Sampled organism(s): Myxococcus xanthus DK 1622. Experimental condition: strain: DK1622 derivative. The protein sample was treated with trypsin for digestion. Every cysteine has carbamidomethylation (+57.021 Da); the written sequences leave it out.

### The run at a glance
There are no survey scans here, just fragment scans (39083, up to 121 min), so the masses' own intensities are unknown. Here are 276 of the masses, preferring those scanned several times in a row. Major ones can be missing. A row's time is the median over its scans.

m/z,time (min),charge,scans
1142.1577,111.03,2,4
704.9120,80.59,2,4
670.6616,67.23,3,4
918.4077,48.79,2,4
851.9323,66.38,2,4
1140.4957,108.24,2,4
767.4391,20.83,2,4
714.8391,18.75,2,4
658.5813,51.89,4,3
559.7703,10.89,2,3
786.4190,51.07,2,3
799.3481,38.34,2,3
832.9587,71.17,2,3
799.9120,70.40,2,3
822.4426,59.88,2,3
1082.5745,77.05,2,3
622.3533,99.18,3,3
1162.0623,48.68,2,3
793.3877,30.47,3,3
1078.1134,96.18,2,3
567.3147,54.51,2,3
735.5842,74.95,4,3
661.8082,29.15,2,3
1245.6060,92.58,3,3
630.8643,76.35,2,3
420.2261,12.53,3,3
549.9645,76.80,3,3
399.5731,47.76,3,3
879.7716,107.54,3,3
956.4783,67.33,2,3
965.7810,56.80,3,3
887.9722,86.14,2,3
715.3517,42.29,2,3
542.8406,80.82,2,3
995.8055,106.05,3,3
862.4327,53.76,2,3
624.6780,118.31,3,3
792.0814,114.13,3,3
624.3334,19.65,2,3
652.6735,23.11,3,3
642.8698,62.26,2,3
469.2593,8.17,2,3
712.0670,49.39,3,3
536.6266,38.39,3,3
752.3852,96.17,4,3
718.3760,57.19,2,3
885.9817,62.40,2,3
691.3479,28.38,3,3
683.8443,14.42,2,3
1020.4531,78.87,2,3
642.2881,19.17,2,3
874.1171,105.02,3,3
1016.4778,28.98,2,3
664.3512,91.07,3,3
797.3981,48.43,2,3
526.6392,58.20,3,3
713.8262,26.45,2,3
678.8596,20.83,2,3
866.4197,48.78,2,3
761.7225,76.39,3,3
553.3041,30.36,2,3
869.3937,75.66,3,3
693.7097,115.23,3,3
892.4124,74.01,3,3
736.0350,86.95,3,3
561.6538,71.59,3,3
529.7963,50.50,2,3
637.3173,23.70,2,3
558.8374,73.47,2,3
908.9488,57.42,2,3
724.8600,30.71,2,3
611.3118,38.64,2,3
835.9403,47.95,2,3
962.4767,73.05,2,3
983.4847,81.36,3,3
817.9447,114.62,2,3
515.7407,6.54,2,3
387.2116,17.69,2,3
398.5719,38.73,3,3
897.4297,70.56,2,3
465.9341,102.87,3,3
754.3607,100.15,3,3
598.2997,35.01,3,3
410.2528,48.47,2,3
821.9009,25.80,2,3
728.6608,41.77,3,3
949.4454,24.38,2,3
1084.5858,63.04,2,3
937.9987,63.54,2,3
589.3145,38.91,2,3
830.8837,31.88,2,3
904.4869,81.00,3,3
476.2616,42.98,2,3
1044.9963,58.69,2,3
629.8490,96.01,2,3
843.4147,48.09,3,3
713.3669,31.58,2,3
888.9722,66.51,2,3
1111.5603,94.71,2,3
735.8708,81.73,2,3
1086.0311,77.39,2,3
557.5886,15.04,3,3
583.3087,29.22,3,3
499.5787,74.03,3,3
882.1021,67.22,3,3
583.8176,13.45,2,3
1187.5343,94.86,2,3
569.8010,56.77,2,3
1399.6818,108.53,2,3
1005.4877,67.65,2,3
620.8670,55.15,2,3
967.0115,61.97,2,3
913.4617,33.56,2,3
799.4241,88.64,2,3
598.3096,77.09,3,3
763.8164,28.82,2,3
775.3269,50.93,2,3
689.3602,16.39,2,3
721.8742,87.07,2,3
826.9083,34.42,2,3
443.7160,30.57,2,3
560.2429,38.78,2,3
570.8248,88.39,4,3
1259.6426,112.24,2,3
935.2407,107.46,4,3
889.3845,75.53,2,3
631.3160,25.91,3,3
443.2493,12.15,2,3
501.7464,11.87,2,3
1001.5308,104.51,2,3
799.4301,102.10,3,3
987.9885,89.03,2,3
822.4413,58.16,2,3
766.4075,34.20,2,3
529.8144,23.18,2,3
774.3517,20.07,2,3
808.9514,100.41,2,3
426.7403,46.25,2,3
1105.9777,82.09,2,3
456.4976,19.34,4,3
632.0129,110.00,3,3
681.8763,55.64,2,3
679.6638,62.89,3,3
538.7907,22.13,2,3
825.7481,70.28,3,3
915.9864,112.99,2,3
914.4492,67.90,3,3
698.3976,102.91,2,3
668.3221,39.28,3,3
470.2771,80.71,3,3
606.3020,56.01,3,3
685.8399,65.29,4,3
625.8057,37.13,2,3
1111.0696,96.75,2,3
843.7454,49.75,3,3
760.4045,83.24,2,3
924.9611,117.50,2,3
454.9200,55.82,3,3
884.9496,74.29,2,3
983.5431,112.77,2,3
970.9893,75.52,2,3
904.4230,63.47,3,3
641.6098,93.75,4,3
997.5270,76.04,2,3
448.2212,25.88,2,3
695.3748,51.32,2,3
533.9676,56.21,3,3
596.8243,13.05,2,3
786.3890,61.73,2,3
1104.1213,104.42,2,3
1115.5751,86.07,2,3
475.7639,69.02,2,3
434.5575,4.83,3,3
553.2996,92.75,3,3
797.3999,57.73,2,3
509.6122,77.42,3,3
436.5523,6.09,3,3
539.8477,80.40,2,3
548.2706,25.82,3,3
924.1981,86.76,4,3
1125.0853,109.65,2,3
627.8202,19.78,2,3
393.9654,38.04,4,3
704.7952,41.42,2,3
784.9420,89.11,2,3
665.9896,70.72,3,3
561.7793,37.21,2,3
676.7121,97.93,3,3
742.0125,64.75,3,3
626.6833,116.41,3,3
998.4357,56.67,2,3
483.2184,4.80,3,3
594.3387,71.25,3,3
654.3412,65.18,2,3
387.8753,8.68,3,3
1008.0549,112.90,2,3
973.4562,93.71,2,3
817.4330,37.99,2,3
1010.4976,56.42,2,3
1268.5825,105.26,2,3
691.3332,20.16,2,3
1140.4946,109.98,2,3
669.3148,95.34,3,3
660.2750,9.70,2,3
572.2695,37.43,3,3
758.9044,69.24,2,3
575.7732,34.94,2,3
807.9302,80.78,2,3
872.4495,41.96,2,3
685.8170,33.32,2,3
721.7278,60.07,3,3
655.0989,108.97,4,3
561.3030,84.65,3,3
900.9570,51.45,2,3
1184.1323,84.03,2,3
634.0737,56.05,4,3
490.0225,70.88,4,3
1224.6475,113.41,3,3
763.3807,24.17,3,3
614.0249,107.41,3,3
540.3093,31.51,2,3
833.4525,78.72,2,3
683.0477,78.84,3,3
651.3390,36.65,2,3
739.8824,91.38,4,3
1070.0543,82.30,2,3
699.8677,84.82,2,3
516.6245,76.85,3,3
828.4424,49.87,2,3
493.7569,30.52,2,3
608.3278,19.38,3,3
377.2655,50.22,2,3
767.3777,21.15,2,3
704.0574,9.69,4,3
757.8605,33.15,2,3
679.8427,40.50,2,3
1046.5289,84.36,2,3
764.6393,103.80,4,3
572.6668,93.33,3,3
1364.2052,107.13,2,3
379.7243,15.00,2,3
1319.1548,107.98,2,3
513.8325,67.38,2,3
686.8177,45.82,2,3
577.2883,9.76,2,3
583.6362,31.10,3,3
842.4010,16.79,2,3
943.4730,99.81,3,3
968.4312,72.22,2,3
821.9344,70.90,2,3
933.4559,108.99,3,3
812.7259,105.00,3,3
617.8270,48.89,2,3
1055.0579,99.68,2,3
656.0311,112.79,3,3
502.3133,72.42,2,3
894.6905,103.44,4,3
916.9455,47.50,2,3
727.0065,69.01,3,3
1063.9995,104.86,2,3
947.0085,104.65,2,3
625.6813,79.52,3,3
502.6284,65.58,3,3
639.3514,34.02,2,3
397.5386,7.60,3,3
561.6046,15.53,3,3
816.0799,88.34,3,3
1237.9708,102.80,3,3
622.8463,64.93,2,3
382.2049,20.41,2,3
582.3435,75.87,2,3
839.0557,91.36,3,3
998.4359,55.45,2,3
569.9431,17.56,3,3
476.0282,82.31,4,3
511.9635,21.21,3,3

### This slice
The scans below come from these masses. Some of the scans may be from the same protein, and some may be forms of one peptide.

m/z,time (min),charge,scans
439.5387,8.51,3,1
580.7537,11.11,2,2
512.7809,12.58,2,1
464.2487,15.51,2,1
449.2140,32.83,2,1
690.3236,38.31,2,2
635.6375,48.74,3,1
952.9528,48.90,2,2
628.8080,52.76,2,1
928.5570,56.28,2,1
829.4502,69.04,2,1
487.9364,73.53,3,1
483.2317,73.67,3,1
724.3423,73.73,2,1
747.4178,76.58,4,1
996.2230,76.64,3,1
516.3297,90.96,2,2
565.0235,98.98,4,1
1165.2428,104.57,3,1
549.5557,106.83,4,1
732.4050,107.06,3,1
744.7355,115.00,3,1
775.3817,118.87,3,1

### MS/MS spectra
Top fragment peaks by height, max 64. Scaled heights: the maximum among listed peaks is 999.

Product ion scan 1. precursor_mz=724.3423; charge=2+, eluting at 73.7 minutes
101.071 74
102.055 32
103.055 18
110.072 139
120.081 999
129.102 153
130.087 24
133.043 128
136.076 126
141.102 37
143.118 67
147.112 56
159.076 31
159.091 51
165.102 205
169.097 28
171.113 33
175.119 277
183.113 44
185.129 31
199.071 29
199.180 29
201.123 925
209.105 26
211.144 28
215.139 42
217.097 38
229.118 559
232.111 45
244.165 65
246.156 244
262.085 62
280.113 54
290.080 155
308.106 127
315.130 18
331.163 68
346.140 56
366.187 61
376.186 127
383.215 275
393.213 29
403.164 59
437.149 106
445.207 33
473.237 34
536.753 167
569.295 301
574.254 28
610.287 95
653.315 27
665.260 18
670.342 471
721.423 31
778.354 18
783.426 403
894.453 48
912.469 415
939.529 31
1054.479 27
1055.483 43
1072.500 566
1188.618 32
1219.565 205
Ions assigned:
mz,ion
175.119,y1+
246.156,y2+
383.215,y3+
569.295,y4+
670.342,y5+
783.426,y6+
912.469,y7+
1072.500,y8+
536.753,y8++
1219.565,y9+
610.287,y9++
229.118,b2+
376.186,b3+
665.260,b5+
366.187,y3-NH3+
653.315,y5-NH3+
894.453,y7-H2O+
1054.479,y8-H2O+
201.123,a2+
209.105,HA internal
215.139,LT internal
262.085,CE-CO internal
280.113,FC-CO internal
290.080,CE internal
308.106,FC internal
403.164,CEL internal
437.149,FCE internal
102.055,imm(E)
110.072,imm(H)
120.081,imm(F)
133.043,imm(C(cam))
159.091,imm(W)
ID: DLFCELTWHAR
Confidence: 0.99
Protein: Polyketide synthase type I (MXAN_4300, Q1D4E8)

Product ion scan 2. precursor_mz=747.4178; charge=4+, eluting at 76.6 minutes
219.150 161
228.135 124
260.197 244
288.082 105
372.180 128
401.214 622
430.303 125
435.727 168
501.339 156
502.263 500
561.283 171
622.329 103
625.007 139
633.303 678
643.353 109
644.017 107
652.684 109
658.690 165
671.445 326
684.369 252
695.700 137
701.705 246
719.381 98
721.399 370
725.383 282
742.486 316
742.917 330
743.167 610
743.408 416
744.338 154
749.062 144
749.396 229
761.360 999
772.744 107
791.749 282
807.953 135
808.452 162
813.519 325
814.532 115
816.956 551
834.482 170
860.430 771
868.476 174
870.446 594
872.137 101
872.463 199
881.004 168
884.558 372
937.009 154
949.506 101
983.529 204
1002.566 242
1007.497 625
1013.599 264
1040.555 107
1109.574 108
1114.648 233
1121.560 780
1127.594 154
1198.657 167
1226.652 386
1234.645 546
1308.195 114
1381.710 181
Ions assigned:
mz,ion
260.197,y2+
430.303,y4+
501.339,y5+
671.445,y7+
742.486,y8+
813.519,y9+
884.558,y10+
1013.599,y11+
1114.648,y12+
816.956,y17++
881.004,y18++
1002.566,y21++
684.369,b6+
870.446,b7+
435.727,b7++
983.529,b8+
1040.555,b9+
1127.594,b10+
1226.652,b11+
868.476,b16++
937.009,b17++
625.007,b17+++
658.690,b18+++
701.705,b19+++
725.383,b20+++
749.062,b21+++
772.744,b22+++
791.749,b23+++
872.137,b26+++
807.953,y17-H2O++
808.452,y17-NH3++
1109.574,b10-H2O+
1234.645,b24-H2O++
1198.657,a11+
742.917,p-H2O++++
743.167,p-NH3++++
228.135,NI internal
749.396,b21+++ isotope
ID: TSERPLWIGSVKPNIGHTEAAAGIAGLIK
Confidence: 0.99
Protein: Polyketide synthase type I (MXAN_4300, Q1D4E8)

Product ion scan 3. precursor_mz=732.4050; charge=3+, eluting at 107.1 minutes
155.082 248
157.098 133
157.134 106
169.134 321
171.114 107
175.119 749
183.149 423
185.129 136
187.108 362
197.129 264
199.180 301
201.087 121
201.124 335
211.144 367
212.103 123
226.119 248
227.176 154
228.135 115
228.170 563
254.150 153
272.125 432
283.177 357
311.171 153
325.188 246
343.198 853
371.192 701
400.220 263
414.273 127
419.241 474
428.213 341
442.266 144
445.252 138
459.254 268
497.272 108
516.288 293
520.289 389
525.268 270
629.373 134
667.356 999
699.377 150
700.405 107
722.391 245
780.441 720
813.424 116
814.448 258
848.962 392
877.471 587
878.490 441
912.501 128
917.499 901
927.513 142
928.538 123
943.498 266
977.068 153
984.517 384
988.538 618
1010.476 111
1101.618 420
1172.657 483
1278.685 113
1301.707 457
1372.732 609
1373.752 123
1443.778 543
Ions assigned:
mz,ion
175.119,y1+
419.241,y3+
520.289,y4+
667.356,y5+
780.441,y6+
917.499,y7+
459.254,y7++
988.538,y8+
1101.618,y9+
1172.657,y10+
1301.707,y11+
1372.732,y12+
1443.778,y13+
722.391,y13++
848.962,y16++
877.471,y17++
984.517,y19++
228.170,b2+
343.198,b3+
442.266,b4+
211.144,b2-NH3+
325.188,b3-H2O+
699.377,b15-H2O++
414.273,a4+
155.082,GP internal
157.098,VG internal
157.134,AL-CO internal
171.114,VA internal
185.129,AL internal
201.087,AE internal
212.103,GPG internal
228.135,GVA internal
254.150,VGP internal
272.125,DVG internal
311.171,VGPG internal
371.192,VAAE internal
400.220,KDVG internal
525.268,PGVAAE internal
ID: VKDVGPGVAAEALAHLFTPFR
Confidence: 0.99
Protein: histidine kinase (MXAN_4432, Q1D420)

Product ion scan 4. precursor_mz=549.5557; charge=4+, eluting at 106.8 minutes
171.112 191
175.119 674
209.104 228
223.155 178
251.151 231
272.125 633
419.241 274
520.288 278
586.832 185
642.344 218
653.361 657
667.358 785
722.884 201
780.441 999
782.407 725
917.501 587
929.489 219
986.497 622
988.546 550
The same neutral mass as scan 3, in a different charge state and at about the same time. The peaks in common include scan 3's y1+, y3+, y4+, y5+, y6+, y7+ and y8+.
Ions assigned:
mz,ion
175.119,y1+
419.241,y3+
520.288,y4+
667.358,y5+
780.441,y6+
917.501,y7+
988.546,y8+
586.832,y10++
653.361,b7+
642.344,y11-H2O++
171.112,VA internal
209.104,AH internal
223.155,HL-CO internal
251.151,HL internal
272.125,DVG internal
ID: VKDVGPGVAAEALAHLFTPFR
Confidence: 0.90
Protein: histidine kinase (MXAN_4432, Q1D420)

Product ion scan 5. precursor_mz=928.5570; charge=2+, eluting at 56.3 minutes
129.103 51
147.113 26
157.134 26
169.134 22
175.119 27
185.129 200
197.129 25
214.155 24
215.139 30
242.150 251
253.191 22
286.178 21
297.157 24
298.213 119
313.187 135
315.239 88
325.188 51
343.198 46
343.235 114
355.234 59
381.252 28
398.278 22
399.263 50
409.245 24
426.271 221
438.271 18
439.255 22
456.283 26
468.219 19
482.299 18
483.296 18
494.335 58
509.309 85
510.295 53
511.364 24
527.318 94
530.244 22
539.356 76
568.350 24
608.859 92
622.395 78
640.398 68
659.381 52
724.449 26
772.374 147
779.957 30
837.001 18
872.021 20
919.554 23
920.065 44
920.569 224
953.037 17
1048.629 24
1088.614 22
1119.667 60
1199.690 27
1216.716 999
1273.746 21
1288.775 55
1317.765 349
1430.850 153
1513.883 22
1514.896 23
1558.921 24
Ions assigned:
mz,ion
147.113,y1+
343.235,y3+
568.350,y5+
724.449,y6+
920.569,y8+
1048.629,y9+
1119.667,y10+
1216.716,y11+
608.859,y11++
1317.765,y12+
659.381,y12++
1430.850,y13+
1558.921,y14+
779.957,y14++
872.021,y16++
185.129,b2+
298.213,b3+
426.271,b4+
539.356,b5+
640.398,b6+
1288.775,b12+
1513.883,b14+
129.103,y1-H2O+
1199.690,y11-NH3+
409.245,b4-NH3+
622.395,b6-H2O+
157.134,a2+
398.278,a4+
511.364,a5+
919.554,p-H2O++
169.134,PV-CO internal
197.129,PV internal
214.155,LQ-CO internal
215.139,LT internal
242.150,LQ internal
297.157,PAQ internal
313.187,ALQ internal
325.188,QPV internal
343.198,QLT internal
355.234,LQL internal
456.283,LQLT internal
1514.896,b14+ isotope
ID: LALQLTPAQPVRPQPVK
Confidence: 0.99
Protein: Polyketide synthase type I (MXAN_4300, Q1D4E8)

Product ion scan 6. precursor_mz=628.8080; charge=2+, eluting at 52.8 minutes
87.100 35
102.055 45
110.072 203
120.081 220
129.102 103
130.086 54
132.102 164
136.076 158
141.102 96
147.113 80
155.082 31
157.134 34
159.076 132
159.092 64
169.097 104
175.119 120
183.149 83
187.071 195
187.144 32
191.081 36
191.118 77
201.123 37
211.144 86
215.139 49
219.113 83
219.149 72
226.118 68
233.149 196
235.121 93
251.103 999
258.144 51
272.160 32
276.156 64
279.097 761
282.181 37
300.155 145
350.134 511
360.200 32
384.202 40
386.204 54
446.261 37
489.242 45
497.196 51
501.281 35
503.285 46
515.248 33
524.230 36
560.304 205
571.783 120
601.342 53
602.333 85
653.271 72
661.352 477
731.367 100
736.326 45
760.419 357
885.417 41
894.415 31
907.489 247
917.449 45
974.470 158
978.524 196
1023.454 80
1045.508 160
Ions assigned:
mz,ion
147.113,y1+
276.156,y2+
446.261,y4+
503.285,y5+
560.304,y6+
661.352,y7+
760.419,y8+
907.489,y9+
978.524,y10+
279.097,b2+
350.134,b3+
129.102,y1-H2O+
130.086,y1-NH3+
258.144,y2-H2O+
736.326,b7-H2O+
251.103,a2+
159.076,TG internal
191.118,AF-CO internal
201.123,VT internal
219.113,AF internal
300.155,GLE internal
102.055,imm(E)
120.081,imm(F)
136.076,imm(Y)
ID: DYAFVTGGGLEK
Confidence: 0.90
Protein: Polyketide synthase type I (MXAN_4300, Q1D4E8)

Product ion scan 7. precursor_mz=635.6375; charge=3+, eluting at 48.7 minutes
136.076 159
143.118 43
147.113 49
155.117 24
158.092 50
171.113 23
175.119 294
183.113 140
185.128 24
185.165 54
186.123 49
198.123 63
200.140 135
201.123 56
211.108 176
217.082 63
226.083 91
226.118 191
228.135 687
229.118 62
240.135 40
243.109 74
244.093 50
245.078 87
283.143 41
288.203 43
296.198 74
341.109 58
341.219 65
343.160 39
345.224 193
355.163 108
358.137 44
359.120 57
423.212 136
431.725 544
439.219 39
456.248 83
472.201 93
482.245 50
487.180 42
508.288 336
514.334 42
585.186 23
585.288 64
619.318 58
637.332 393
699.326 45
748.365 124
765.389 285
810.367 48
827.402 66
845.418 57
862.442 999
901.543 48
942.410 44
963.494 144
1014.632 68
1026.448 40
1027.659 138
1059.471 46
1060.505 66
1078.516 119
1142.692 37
Ions assigned:
mz,ion
175.119,y1+
288.203,y2+
345.224,y3+
508.288,y4+
637.332,y5+
765.389,y6+
862.442,y7+
431.725,y7++
963.494,y8+
482.245,y8++
1078.516,y9+
228.135,b2+
341.219,b3+
456.248,b4+
585.288,b5+
699.326,b6+
942.410,b8+
158.092,y1-NH3+
619.318,y5-H2O+
748.365,y6-NH3+
845.418,y7-NH3+
423.212,y7-NH3++
1060.505,y9-H2O+
211.108,b2-NH3+
439.219,b4-NH3+
810.367,b7-NH3+
1026.448,b9-NH3+
200.140,a2+
143.118,GI-CO internal
171.113,GI internal
198.123,PQ-CO internal
201.123,ID-CO internal
217.082,DT internal
226.083,EN-H2O internal
226.118,PQ internal
229.118,ID internal
243.109,NQ internal
244.093,EN internal
245.078,DE internal
341.109,DEN-H2O internal
343.160,NID internal
355.163,PQE internal
358.137,NQD internal
359.120,DEN internal
472.201,NIDE internal
487.180,DENQ internal
136.076,imm(Y)
ID: LNIDENQDTPQEYGIR
Confidence: 0.99
Protein: Thioredoxin (trx, Q1D902)

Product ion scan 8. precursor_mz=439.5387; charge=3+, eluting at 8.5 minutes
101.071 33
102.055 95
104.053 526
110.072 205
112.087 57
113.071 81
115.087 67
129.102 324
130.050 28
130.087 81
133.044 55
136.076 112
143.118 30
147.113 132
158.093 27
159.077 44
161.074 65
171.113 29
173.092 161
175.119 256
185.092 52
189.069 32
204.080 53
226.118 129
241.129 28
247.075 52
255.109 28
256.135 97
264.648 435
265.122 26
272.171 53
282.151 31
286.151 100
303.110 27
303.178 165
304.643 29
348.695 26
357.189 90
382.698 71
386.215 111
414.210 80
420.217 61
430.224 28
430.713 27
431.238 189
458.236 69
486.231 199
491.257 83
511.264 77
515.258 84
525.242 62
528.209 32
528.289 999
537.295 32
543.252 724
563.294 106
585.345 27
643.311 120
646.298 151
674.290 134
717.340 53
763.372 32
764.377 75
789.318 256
Ions assigned:
mz,ion
175.119,y1+
303.178,y2+
431.238,y3+
528.289,y4+
264.648,y4++
643.311,y5+
286.151,b2+
357.189,b3+
486.231,b4+
543.252,b5+
674.290,b6+
789.318,b7+
158.093,y1-NH3+
414.210,y3-NH3+
511.264,y4-NH3+
256.135,y4-NH3++
525.242,b5-H2O+
458.236,a4+
515.258,a5+
646.298,a6+
161.074,GM-CO internal
189.069,GM internal
226.118,PQ internal
247.075,MD internal
101.071,imm(Q)
102.055,imm(E)
104.053,imm(M)
112.087,imm(R-NH3)
ID: REAEGMDPQQR
Confidence: 0.99
Protein: Polyketide synthase type I (MXAN_4300, Q1D4E8)

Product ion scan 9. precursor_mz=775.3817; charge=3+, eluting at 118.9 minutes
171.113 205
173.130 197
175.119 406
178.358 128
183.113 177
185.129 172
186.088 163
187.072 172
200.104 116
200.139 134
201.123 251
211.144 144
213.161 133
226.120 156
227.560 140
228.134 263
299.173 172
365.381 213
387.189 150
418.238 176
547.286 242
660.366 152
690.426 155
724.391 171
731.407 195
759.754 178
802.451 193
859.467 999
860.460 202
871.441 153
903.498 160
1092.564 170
Ions assigned:
mz,ion
175.119,y1+
418.238,y4+
547.286,y5+
660.366,y6+
731.407,y7+
802.451,y8+
859.467,y9+
186.088,b2+
200.104,GAA internal
228.134,VGA internal
299.173,VGAA internal
387.189,EASV internal
ID: NASAFIQVSCEASVGAALEATAR with an M+1 precursor
Confidence: 0.65
Other candidates: N[Deamidated]ASAFIQVSCEASVGAALEATAR (0.15); NASAFIQ[Deamidated]VSCEASVGAALEATAR (0.05)
The 1 Da shift has two readings: isotope or deamidation.
Protein: Polyketide synthase type I (MXAN_4300, Q1D4E8)

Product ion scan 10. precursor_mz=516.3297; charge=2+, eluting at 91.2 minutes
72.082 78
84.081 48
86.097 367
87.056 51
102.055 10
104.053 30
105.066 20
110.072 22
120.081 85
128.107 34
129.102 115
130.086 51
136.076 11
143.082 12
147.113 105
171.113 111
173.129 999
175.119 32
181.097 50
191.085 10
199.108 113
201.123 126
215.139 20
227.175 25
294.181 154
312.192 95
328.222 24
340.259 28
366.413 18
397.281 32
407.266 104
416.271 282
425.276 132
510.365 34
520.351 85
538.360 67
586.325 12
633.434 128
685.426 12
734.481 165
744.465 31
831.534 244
Ions assigned:
mz,ion
147.113,y1+
294.181,y2+
407.266,y3+
520.351,y4+
633.434,y5+
734.481,y6+
831.534,y7+
416.271,y7++
201.123,b2+
129.102,y1-H2O+
130.086,y1-NH3+
173.129,a2+
171.113,PT-CO internal
181.097,PT-H2O internal
199.108,PT internal
215.139,TL internal
227.175,LL internal
312.192,IPT internal
328.222,TLL internal
340.259,LLL internal
425.276,IPTL internal
538.360,PTLLL internal
685.426,PTLLLF internal
84.081,imm(K-NH3)
86.097,imm(L/I)
120.081,imm(F)
ID: SIPTLLLFK
Confidence: 0.99
Protein: Thioredoxin (trx, Q1D902)

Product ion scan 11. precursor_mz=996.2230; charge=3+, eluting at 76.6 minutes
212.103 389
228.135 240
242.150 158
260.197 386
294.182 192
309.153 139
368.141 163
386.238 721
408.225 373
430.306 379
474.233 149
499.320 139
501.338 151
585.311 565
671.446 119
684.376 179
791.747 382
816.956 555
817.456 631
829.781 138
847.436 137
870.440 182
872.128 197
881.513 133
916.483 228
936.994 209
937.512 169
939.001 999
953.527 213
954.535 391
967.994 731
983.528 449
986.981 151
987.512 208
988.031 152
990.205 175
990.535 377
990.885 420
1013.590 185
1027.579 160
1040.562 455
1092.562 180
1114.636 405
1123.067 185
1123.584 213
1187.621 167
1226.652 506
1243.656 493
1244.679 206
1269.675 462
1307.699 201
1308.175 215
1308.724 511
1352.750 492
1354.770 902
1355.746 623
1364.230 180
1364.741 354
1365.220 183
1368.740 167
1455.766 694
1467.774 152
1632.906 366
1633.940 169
The same neutral mass as scan 2, in a different charge state and at about the same time. The peaks in common include scan 2's b17++, y2+, y4+, y5+, y7+, y11+, y12+ and y17++.
Ions assigned:
mz,ion
260.197,y2+
430.306,y4+
501.338,y5+
671.446,y7+
1013.590,y11+
1114.636,y12+
1308.724,y14+
1632.906,y17+
816.956,y17++
474.233,b4+
684.376,b6+
870.440,b7+
983.528,b8+
1040.562,b9+
1226.652,b11+
1354.770,b12+
936.994,b17++
1123.067,b21++
1243.656,b24++
1307.699,b26++
1364.230,b27++
1355.746,b27-NH3++
990.205,p-H2O+++
990.535,p-NH3+++
212.103,PN internal
228.135,NI internal
242.150,AGI internal
817.456,y17++ isotope
1364.741,b27++ isotope
ID: TSERPLWIGSVKPNIGHTEAAAGIAGLIK
Confidence: 0.99
Protein: Polyketide synthase type I (MXAN_4300, Q1D4E8)

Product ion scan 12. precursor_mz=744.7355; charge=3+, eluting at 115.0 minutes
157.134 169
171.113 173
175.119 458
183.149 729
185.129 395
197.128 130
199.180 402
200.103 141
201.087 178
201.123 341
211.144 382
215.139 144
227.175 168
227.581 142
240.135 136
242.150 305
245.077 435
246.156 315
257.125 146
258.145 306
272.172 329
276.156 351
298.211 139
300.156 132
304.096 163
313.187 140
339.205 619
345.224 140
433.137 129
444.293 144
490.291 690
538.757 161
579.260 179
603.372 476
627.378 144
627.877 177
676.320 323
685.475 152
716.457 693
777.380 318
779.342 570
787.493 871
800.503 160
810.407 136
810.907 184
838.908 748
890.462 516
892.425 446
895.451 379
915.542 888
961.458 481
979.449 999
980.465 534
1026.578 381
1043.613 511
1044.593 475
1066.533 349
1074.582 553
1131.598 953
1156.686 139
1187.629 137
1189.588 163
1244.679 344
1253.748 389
Ions assigned:
mz,ion
276.156,y2+
490.291,y4+
603.372,y5+
716.457,y6+
787.493,y7+
1043.613,y9+
1156.686,y10+
1253.748,y11+
627.378,y11++
579.260,b5+
779.342,b7+
892.425,b8+
979.449,b9+
538.757,b10++
1189.588,b11+
258.145,y2-H2O+
1026.578,y9-NH3+
298.211,ALL internal
313.187,QAL internal
339.205,PLQ internal
627.877,y11++ isotope
ID: KDGFMAELSPLQQALLTIEK
Confidence: 0.99
Protein: Polyketide synthase type I (MXAN_4300, Q1D4E8)
Likely interfering peptide: YKELQDIIAILGMDELSEDDKLVVAR (4+), giving y1+ 175.119, y2+ 246.156, y3+ 345.224, y4+ 444.293, y6+ 685.475, b6+ 777.380, y7+ 800.503, b7+ 890.462, b9+ 1074.582, y10+ 1131.598, y11+ 1244.679

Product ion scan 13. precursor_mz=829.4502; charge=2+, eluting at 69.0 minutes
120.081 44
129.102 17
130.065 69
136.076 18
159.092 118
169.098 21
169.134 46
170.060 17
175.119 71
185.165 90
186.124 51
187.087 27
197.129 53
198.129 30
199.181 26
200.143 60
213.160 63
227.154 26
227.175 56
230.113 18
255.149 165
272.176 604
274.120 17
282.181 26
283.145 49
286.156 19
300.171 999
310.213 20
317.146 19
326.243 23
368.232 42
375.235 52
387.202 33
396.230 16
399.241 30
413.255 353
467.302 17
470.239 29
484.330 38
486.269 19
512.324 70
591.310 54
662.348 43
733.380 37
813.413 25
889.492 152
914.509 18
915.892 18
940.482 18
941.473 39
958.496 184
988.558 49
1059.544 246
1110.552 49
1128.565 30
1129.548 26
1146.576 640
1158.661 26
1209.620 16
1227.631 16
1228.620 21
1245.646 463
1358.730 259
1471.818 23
Ions assigned:
mz,ion
175.119,y1+
375.235,y3+
591.310,y5+
662.348,y6+
733.380,y7+
958.496,y9+
1059.544,y10+
1146.576,y11+
1245.646,y12+
1358.730,y13+
1471.818,y14+
300.171,b2+
413.255,b3+
512.324,b4+
486.269,y4-H2O+
813.413,y8-NH3+
940.482,y9-H2O+
941.473,y9-NH3+
1128.565,y11-H2O+
1129.548,y11-NH3+
1227.631,y12-H2O+
1228.620,y12-NH3+
272.176,a2+
484.330,a4+
169.098,PA internal
185.165,IV-CO internal
199.181,LI-CO internal
213.160,IV internal
227.175,LI internal
230.113,TQ internal
317.146,STQ internal
326.243,LIV internal
159.092,imm(W)
ID: WLIVSTQPAASESLR
Confidence: 0.99
Protein: Polyketide synthase type I (MXAN_4300, Q1D4E8)

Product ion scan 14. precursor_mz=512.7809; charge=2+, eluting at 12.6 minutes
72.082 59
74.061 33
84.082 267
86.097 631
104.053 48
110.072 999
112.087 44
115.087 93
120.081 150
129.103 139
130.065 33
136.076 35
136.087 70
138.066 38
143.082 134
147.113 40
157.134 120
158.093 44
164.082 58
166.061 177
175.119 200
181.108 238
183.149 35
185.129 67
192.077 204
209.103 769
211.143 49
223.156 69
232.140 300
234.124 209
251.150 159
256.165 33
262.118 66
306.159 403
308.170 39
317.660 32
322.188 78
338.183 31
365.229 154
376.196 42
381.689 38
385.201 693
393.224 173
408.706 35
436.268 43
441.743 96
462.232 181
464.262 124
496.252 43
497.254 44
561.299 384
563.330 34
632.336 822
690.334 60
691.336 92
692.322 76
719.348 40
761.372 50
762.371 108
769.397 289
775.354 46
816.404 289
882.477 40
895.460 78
Ions assigned:
mz,ion
175.119,y1+
232.140,y2+
462.232,y4+
561.299,y5+
632.336,y6+
769.397,y7+
385.201,y7++
882.477,y8+
441.743,y8++
143.082,b2+
256.165,b3+
393.224,b4+
464.262,b5+
563.330,b6+
158.093,y1-NH3+
376.196,y7-H2O++
115.087,a2+
365.229,a4+
436.268,a5+
157.134,AL-CO internal
181.108,HA-CO internal
185.129,AL internal
209.103,HA internal
223.156,LH-CO internal
251.150,LH internal
308.170,HAV internal
322.188,ALH internal
72.082,imm(V)
74.061,imm(T)
86.097,imm(L/I)
110.072,imm(H)
112.087,imm(R-NH3)
ID: AALHAVTEGR
Confidence: 0.99
Protein: Polyketide synthase type I (MXAN_4300, Q1D4E8)

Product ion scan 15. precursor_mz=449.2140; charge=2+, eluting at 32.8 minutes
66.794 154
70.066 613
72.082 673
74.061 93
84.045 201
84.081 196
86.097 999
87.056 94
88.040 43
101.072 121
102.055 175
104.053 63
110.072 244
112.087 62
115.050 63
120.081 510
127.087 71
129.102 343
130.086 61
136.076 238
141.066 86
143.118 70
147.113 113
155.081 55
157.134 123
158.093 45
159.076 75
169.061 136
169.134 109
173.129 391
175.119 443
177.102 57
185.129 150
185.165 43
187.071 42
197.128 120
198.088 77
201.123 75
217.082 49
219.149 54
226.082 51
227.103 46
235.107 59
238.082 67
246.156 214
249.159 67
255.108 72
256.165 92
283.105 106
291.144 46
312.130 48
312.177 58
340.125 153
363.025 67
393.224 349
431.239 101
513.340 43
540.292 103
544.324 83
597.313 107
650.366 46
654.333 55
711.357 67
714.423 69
Ions assigned:
mz,ion
175.119,y1+
246.156,y2+
393.224,y3+
540.292,y4+
597.313,y5+
654.333,y6+
711.357,y7+
187.071,b2+
158.093,y1-NH3+
169.061,b2-H2O+
226.082,b3-H2O+
283.105,b4-H2O+
340.125,b5-H2O+
102.055,a1+
159.076,a2+
84.045,imm(E-H2O)
112.087,imm(R-NH3)
120.081,imm(F)
ID: EGGGGFFAR
Confidence: 0.99
Protein: VTT domain-containing protein (BHS09_18650, A0AAE6G140)

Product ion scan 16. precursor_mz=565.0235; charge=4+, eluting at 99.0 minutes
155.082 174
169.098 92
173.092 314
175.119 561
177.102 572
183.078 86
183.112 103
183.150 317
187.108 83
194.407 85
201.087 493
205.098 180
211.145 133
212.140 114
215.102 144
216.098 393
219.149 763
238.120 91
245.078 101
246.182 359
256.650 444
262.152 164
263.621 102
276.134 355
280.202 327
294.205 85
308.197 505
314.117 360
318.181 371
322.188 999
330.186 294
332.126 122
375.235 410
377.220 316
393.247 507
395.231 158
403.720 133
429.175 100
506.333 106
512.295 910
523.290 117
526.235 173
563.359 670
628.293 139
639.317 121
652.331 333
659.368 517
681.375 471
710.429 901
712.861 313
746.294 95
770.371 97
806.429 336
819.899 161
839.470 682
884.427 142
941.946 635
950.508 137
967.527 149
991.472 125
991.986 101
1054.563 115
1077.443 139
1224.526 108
Ions assigned:
mz,ion
175.119,y1+
262.152,y2+
375.235,y3+
512.295,y4+
256.650,y4++
659.368,y5+
330.186,y5++
806.429,y6+
403.720,y6++
712.861,y11++
770.371,y12++
819.899,y13++
884.427,y14++
941.946,y15++
991.472,y16++
276.134,b3+
628.293,b16+++
ID: AGFVDEVDRFDAEFFHISR
Confidence: 0.99
Protein: Polyketide synthase type I (MXAN_4300, Q1D4E8)
Likely interfering peptide: EAMPPLSQEFGLFVK (3+), giving b2+ 201.087, y2+ 246.182, b3+ 332.126, y4+ 506.333, b5+ 526.235, y5+ 563.359, b6+ 639.317, y6+ 710.429, y7+ 839.470, y8+ 967.527, y9+ 1054.563

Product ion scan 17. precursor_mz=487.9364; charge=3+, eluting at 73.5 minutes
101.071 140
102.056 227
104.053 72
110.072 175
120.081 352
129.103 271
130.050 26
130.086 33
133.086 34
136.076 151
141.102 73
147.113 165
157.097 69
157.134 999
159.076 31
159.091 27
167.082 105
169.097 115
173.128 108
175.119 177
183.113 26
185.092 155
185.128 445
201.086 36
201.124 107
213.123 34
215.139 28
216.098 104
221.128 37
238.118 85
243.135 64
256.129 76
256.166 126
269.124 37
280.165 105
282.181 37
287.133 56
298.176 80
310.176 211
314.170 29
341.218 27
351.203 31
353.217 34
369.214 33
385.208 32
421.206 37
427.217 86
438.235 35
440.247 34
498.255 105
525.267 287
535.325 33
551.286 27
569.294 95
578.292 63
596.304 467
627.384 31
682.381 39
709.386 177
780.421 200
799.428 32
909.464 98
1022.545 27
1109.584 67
Ions assigned:
mz,ion
147.113,y1+
310.176,y2+
438.235,y3+
525.267,y4+
596.304,y5+
709.386,y6+
780.421,y7+
909.464,y8+
1022.545,y9+
1109.584,y10+
185.128,b2+
256.166,b3+
353.217,b4+
440.247,b5+
682.381,b7+
129.103,y1-H2O+
130.086,y1-NH3+
421.206,y3-NH3+
578.292,y5-H2O+
535.325,b6-H2O+
157.134,a2+
141.102,AP-CO internal
157.097,PS-CO internal
159.076,AS internal
167.082,PS-H2O internal
169.097,AP internal
173.128,SI-CO internal
183.113,SI-H2O internal
185.092,PS internal
201.086,EA internal
201.124,SI internal
215.139,IE-CO internal
216.098,SQ internal
238.118,APS-H2O internal
243.135,IE internal
256.129,APS internal
269.124,ASQ-H2O internal
280.165,PSI-H2O internal
282.181,IAP internal
287.133,ASQ internal
298.176,PSI internal
314.170,IEA internal
369.214,IAPS internal
385.208,EALA internal
427.217,PSIE internal
498.255,PSIEA internal
101.071,imm(Q)
102.056,imm(E)
136.076,imm(Y)
ID: AIAPSIEALASQYK
Confidence: 0.99
Protein: Thioredoxin (trx, Q1D902)

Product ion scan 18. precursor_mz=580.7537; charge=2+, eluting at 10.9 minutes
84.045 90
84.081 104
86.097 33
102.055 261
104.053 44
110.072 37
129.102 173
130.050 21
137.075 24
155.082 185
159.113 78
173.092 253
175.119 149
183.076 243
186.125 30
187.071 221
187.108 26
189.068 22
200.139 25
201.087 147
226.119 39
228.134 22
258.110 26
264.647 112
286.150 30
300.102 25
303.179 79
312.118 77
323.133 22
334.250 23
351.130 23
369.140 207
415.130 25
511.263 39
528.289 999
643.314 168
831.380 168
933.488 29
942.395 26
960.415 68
Compared with scan 8, this peptide measures about 156.10 Da lighter. Shared peaks include scan 8's y1+, y2+, y4+ and y5+. Shifted by that mass: that scan's b3+ to 201.087 (b2+ here).
Ions assigned:
mz,ion
175.119,y1+
303.179,y2+
528.289,y4+
643.314,y5+
831.380,y7+
960.415,y8+
201.087,b2+
286.150,y2-NH3+
511.263,y4-NH3+
942.395,y8-H2O+
183.076,b2-H2O+
312.118,b3-H2O+
369.140,b4-H2O+
102.055,a1+
173.092,a2+
187.071,EG internal
189.068,GM internal
226.119,PQ internal
258.110,AEG internal
84.045,imm(E-H2O)
104.053,imm(M)
ID: EAEGMDPQQR
Confidence: 0.99
Protein: Polyketide synthase type I (MXAN_4300, Q1D4E8)

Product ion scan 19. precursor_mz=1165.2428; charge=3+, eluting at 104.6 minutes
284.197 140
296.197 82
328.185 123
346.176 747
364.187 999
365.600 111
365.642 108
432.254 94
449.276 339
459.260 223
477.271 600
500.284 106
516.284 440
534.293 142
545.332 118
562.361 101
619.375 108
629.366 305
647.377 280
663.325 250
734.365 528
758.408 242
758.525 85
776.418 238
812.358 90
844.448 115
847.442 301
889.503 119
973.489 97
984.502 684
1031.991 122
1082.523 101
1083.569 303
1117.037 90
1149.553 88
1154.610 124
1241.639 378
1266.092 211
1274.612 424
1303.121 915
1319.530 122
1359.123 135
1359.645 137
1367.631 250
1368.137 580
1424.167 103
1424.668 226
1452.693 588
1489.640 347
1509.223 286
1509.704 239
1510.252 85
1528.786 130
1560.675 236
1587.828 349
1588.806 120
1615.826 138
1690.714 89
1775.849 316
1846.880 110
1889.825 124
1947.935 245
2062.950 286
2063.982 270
Ions assigned:
mz,ion
663.325,y5+
734.365,y6+
847.442,y7+
984.502,y8+
1083.569,y9+
1154.610,y10+
1241.639,y11+
1528.786,y14+
1615.826,y15+
1775.849,y16+
1846.880,y17+
1947.935,y18+
2062.950,y19+
1031.991,y19++
1117.037,y21++
1274.612,y24++
1303.121,y25++
1367.631,y26++
1424.167,y27++
1452.693,y28++
1509.223,y29++
364.187,b3+
477.271,b4+
647.377,b6+
889.503,b8+
1266.092,y24-NH3++
1359.123,y26-NH3++
346.176,b3-H2O+
459.260,b4-H2O+
629.366,b6-H2O+
449.276,a4+
284.197,LLG internal
1368.137,y26++ isotope
1424.668,y27++ isotope
ID: LSYLLGLEGPSMAVDTACSSSLSAVHLACQSLR
Confidence: 0.99
Protein: Polyketide synthase type I (MXAN_4300, Q1D4E8)

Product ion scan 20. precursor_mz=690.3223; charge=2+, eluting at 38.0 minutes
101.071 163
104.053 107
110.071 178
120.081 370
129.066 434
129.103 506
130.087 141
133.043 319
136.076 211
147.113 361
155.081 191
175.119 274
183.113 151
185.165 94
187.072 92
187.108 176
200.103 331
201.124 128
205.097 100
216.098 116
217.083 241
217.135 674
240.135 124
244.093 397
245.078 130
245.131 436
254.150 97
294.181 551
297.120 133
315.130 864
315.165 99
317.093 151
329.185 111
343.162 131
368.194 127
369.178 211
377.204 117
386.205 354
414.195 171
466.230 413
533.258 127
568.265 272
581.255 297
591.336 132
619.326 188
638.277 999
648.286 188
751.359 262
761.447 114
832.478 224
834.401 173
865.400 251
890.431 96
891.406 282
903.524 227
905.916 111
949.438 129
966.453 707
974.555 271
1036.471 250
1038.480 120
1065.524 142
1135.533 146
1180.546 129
Ions assigned:
mz,ion
147.113,y1+
294.181,y2+
466.230,y4+
581.255,y5+
638.277,y6+
751.359,y7+
865.400,y8+
966.453,y9+
1065.524,y10+
1180.546,y11+
129.066,b2+
200.103,b3+
315.130,b4+
414.195,b5+
129.103,y1-H2O+
130.087,y1-NH3+
297.120,b4-H2O+
101.071,a2+
386.205,a5+
183.113,VT-H2O internal
187.072,AD internal
201.124,VT internal
216.098,TN internal
244.093,GAD internal
315.165,VTN internal
329.185,TNI internal
343.162,GADV internal
120.081,imm(F)
ID: AGADVTNIGDGDFK
Confidence: 0.90
Protein: Thioredoxin (trx, Q1D902)
Likely interfering peptide: SSCAAAAAVTLTEK (2+), giving y3+ 377.204, y5+ 591.336, y8+ 832.478, y10+ 974.555

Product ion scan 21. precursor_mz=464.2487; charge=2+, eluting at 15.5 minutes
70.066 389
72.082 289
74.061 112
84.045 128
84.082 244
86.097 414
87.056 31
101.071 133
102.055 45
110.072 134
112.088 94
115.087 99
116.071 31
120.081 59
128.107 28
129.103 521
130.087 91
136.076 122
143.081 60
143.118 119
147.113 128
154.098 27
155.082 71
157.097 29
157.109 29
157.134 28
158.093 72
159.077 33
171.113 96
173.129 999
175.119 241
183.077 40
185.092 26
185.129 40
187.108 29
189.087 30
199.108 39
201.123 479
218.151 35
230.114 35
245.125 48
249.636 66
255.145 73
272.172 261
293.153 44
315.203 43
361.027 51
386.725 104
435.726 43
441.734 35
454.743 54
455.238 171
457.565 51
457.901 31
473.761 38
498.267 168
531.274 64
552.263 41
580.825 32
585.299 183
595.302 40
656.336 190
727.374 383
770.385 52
Ions assigned:
mz,ion
175.119,y1+
272.172,y2+
498.267,y4+
249.636,y4++
585.299,y5+
293.153,y5++
727.374,y7+
201.123,b2+
157.109,y1-H2O+
158.093,y1-NH3+
255.145,y2-NH3+
173.129,a2+
455.238,p-H2O++
115.087,AA-CO internal
143.081,AA internal
157.097,SP-CO internal
157.134,LA-CO internal
159.077,AS internal
185.092,SP internal
185.129,LA internal
230.114,AAS internal
70.066,imm(P)
84.045,imm(E-H2O)
86.097,imm(L/I)
102.055,imm(E)
112.088,imm(R-NH3)
ID: SLAASPEPR
Confidence: 0.99
Protein: histidine kinase (MXAN_4432, Q1D420)

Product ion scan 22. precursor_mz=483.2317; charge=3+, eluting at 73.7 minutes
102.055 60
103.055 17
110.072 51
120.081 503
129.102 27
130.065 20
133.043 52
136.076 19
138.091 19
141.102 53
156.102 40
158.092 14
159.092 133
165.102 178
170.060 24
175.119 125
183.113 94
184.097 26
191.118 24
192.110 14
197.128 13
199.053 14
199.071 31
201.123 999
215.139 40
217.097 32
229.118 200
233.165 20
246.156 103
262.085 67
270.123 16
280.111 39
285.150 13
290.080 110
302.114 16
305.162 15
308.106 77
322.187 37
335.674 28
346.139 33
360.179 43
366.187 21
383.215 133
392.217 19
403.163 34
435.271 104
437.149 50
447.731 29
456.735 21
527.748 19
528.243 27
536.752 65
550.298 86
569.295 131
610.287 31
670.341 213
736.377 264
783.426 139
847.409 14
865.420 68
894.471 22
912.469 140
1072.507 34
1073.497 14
Same neutral mass as scan 1, at another charge and at about the same time. Recurring here: that scan's y3+, y4+, y5+, y6+, y7+, y8+, y8++ and y9++.
Ions assigned:
mz,ion
175.119,y1+
246.156,y2+
383.215,y3+
192.110,y3++
569.295,y4+
285.150,y4++
670.341,y5+
335.674,y5++
783.426,y6+
392.217,y6++
912.469,y7+
456.735,y7++
1072.507,y8+
536.752,y8++
610.287,y9++
229.118,b2+
158.092,y1-NH3+
366.187,y3-NH3+
447.731,y7-H2O++
527.748,y8-H2O++
528.243,y8-NH3++
201.123,a2+
197.128,LT-H2O internal
215.139,LT internal
262.085,CE-CO internal
280.111,FC-CO internal
290.080,CE internal
308.106,FC internal
403.163,CEL internal
437.149,FCE internal
102.055,imm(E)
110.072,imm(H)
120.081,imm(F)
133.043,imm(C(cam))
159.092,imm(W)
ID: DLFCELTWHAR
Confidence: 0.99
Protein: Polyketide synthase type I (MXAN_4300, Q1D4E8)
Likely interfering peptide: VEWDLFR (2+), giving y2+ 322.187, y3+ 435.271, y4+ 550.298, y5+ 736.377, y6+ 865.420

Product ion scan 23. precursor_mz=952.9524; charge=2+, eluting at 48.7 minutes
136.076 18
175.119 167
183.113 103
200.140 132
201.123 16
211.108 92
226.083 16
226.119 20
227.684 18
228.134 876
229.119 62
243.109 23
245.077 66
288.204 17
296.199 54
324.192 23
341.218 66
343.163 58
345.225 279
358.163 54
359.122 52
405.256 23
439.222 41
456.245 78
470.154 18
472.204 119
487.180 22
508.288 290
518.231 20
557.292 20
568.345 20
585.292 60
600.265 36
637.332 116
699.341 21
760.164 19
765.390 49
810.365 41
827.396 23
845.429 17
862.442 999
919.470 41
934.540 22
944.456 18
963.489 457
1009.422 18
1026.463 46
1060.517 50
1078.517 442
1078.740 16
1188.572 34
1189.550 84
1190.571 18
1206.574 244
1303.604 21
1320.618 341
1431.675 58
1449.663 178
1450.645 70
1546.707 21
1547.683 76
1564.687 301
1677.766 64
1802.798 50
The same neutral mass as scan 7, at another charge and at about the same time. Recurring here: that scan's y2+, y3+, y4+, y5+, y6+, y7+, y8+ and y9+.
Ions assigned:
mz,ion
175.119,y1+
288.204,y2+
345.225,y3+
508.288,y4+
637.332,y5+
765.390,y6+
862.442,y7+
963.489,y8+
1078.517,y9+
1206.574,y10+
1320.618,y11+
1449.663,y12+
1564.687,y13+
1677.766,y14+
228.134,b2+
341.218,b3+
456.245,b4+
585.292,b5+
827.396,b7+
1188.572,y10-H2O+
1189.550,y10-NH3+
1303.604,y11-NH3+
211.108,b2-NH3+
324.192,b3-NH3+
439.222,b4-NH3+
810.365,b7-NH3+
200.140,a2+
557.292,a5+
201.123,ID-CO internal
226.119,PQ internal
229.119,ID internal
243.109,NQ internal
245.077,DE internal
343.163,NID internal
358.163,IDE internal
359.122,DEN internal
472.204,NIDE internal
487.180,DENQ internal
136.076,imm(Y)
ID: LNIDENQDTPQEYGIR
Confidence: 0.99
Protein: Thioredoxin (trx, Q1D902)

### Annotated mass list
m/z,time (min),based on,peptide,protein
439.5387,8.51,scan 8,REAEGMDPQQR,Polyketide synthase type I (Q1D4E8)
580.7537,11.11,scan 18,EAEGMDPQQR,Polyketide synthase type I (Q1D4E8)
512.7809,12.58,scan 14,AALHAVTEGR,Polyketide synthase type I (Q1D4E8)
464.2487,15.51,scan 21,SLAASPEPR,histidine kinase (Q1D420)
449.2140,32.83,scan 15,EGGGGFFAR,VTT domain-containing protein (A0AAE6G140)
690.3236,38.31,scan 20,AGADVTNIGDGDFK,trx
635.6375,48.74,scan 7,LNIDENQDTPQEYGIR,trx
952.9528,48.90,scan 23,LNIDENQDTPQEYGIR,trx
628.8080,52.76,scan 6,DYAFVTGGGLEK,Polyketide synthase type I (Q1D4E8)
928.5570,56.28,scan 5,LALQLTPAQPVRPQPVK,Polyketide synthase type I (Q1D4E8)
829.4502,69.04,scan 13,WLIVSTQPAASESLR,Polyketide synthase type I (Q1D4E8)
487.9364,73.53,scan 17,AIAPSIEALASQYK,trx
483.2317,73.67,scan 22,DLFCELTWHAR,Polyketide synthase type I (Q1D4E8)
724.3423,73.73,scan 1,DLFCELTWHAR,Polyketide synthase type I (Q1D4E8)
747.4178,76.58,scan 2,TSERPLWIGSVKPNIGHTEAAAGIAGLIK,Polyketide synthase type I (Q1D4E8)
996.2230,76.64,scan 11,TSERPLWIGSVKPNIGHTEAAAGIAGLIK,Polyketide synthase type I (Q1D4E8)
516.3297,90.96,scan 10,SIPTLLLFK,trx
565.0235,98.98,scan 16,AGFVDEVDRFDAEFFHISR,Polyketide synthase type I (Q1D4E8)
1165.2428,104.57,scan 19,LSYLLGLEGPSMAVDTACSSSLSAVHLACQSLR,Polyketide synthase type I (Q1D4E8)
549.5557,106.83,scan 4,VKDVGPGVAAEALAHLFTPFR,histidine kinase (Q1D420)
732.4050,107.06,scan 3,VKDVGPGVAAEALAHLFTPFR,histidine kinase (Q1D420)
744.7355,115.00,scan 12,KDGFMAELSPLQQALLTIEK,Polyketide synthase type I (Q1D4E8)
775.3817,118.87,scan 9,NASAFIQVSCEASVGAALEATAR with an M+1 precursor (uncertain),Polyketide synthase type I (Q1D4E8)

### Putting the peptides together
- Scans 1, 2, 5, 6, 8, 9, 11, 12, 13, 14, 16, 18, 19 and 22: 12 peptides of Polyketide synthase type I (MXAN_4300, Q1D4E8). These scans cover residues 5-24, 99-128, 163-174, 192-224, 368-396, 538-547, 668-684, 728-750, 833-843 and 856-870 of its 1422 residues.
- Scans 3, 4 and 21: 2 peptides of histidine kinase (MXAN_4432, Q1D420). These scans cover residues 112-120 and 266-286 of its 331 residues.
- Scans 7, 10, 17, 20 and 23: 4 peptides of Thioredoxin (trx, Q1D902). These scans cover residues 2-15, 39-52 and 60-84 of its 110 residues.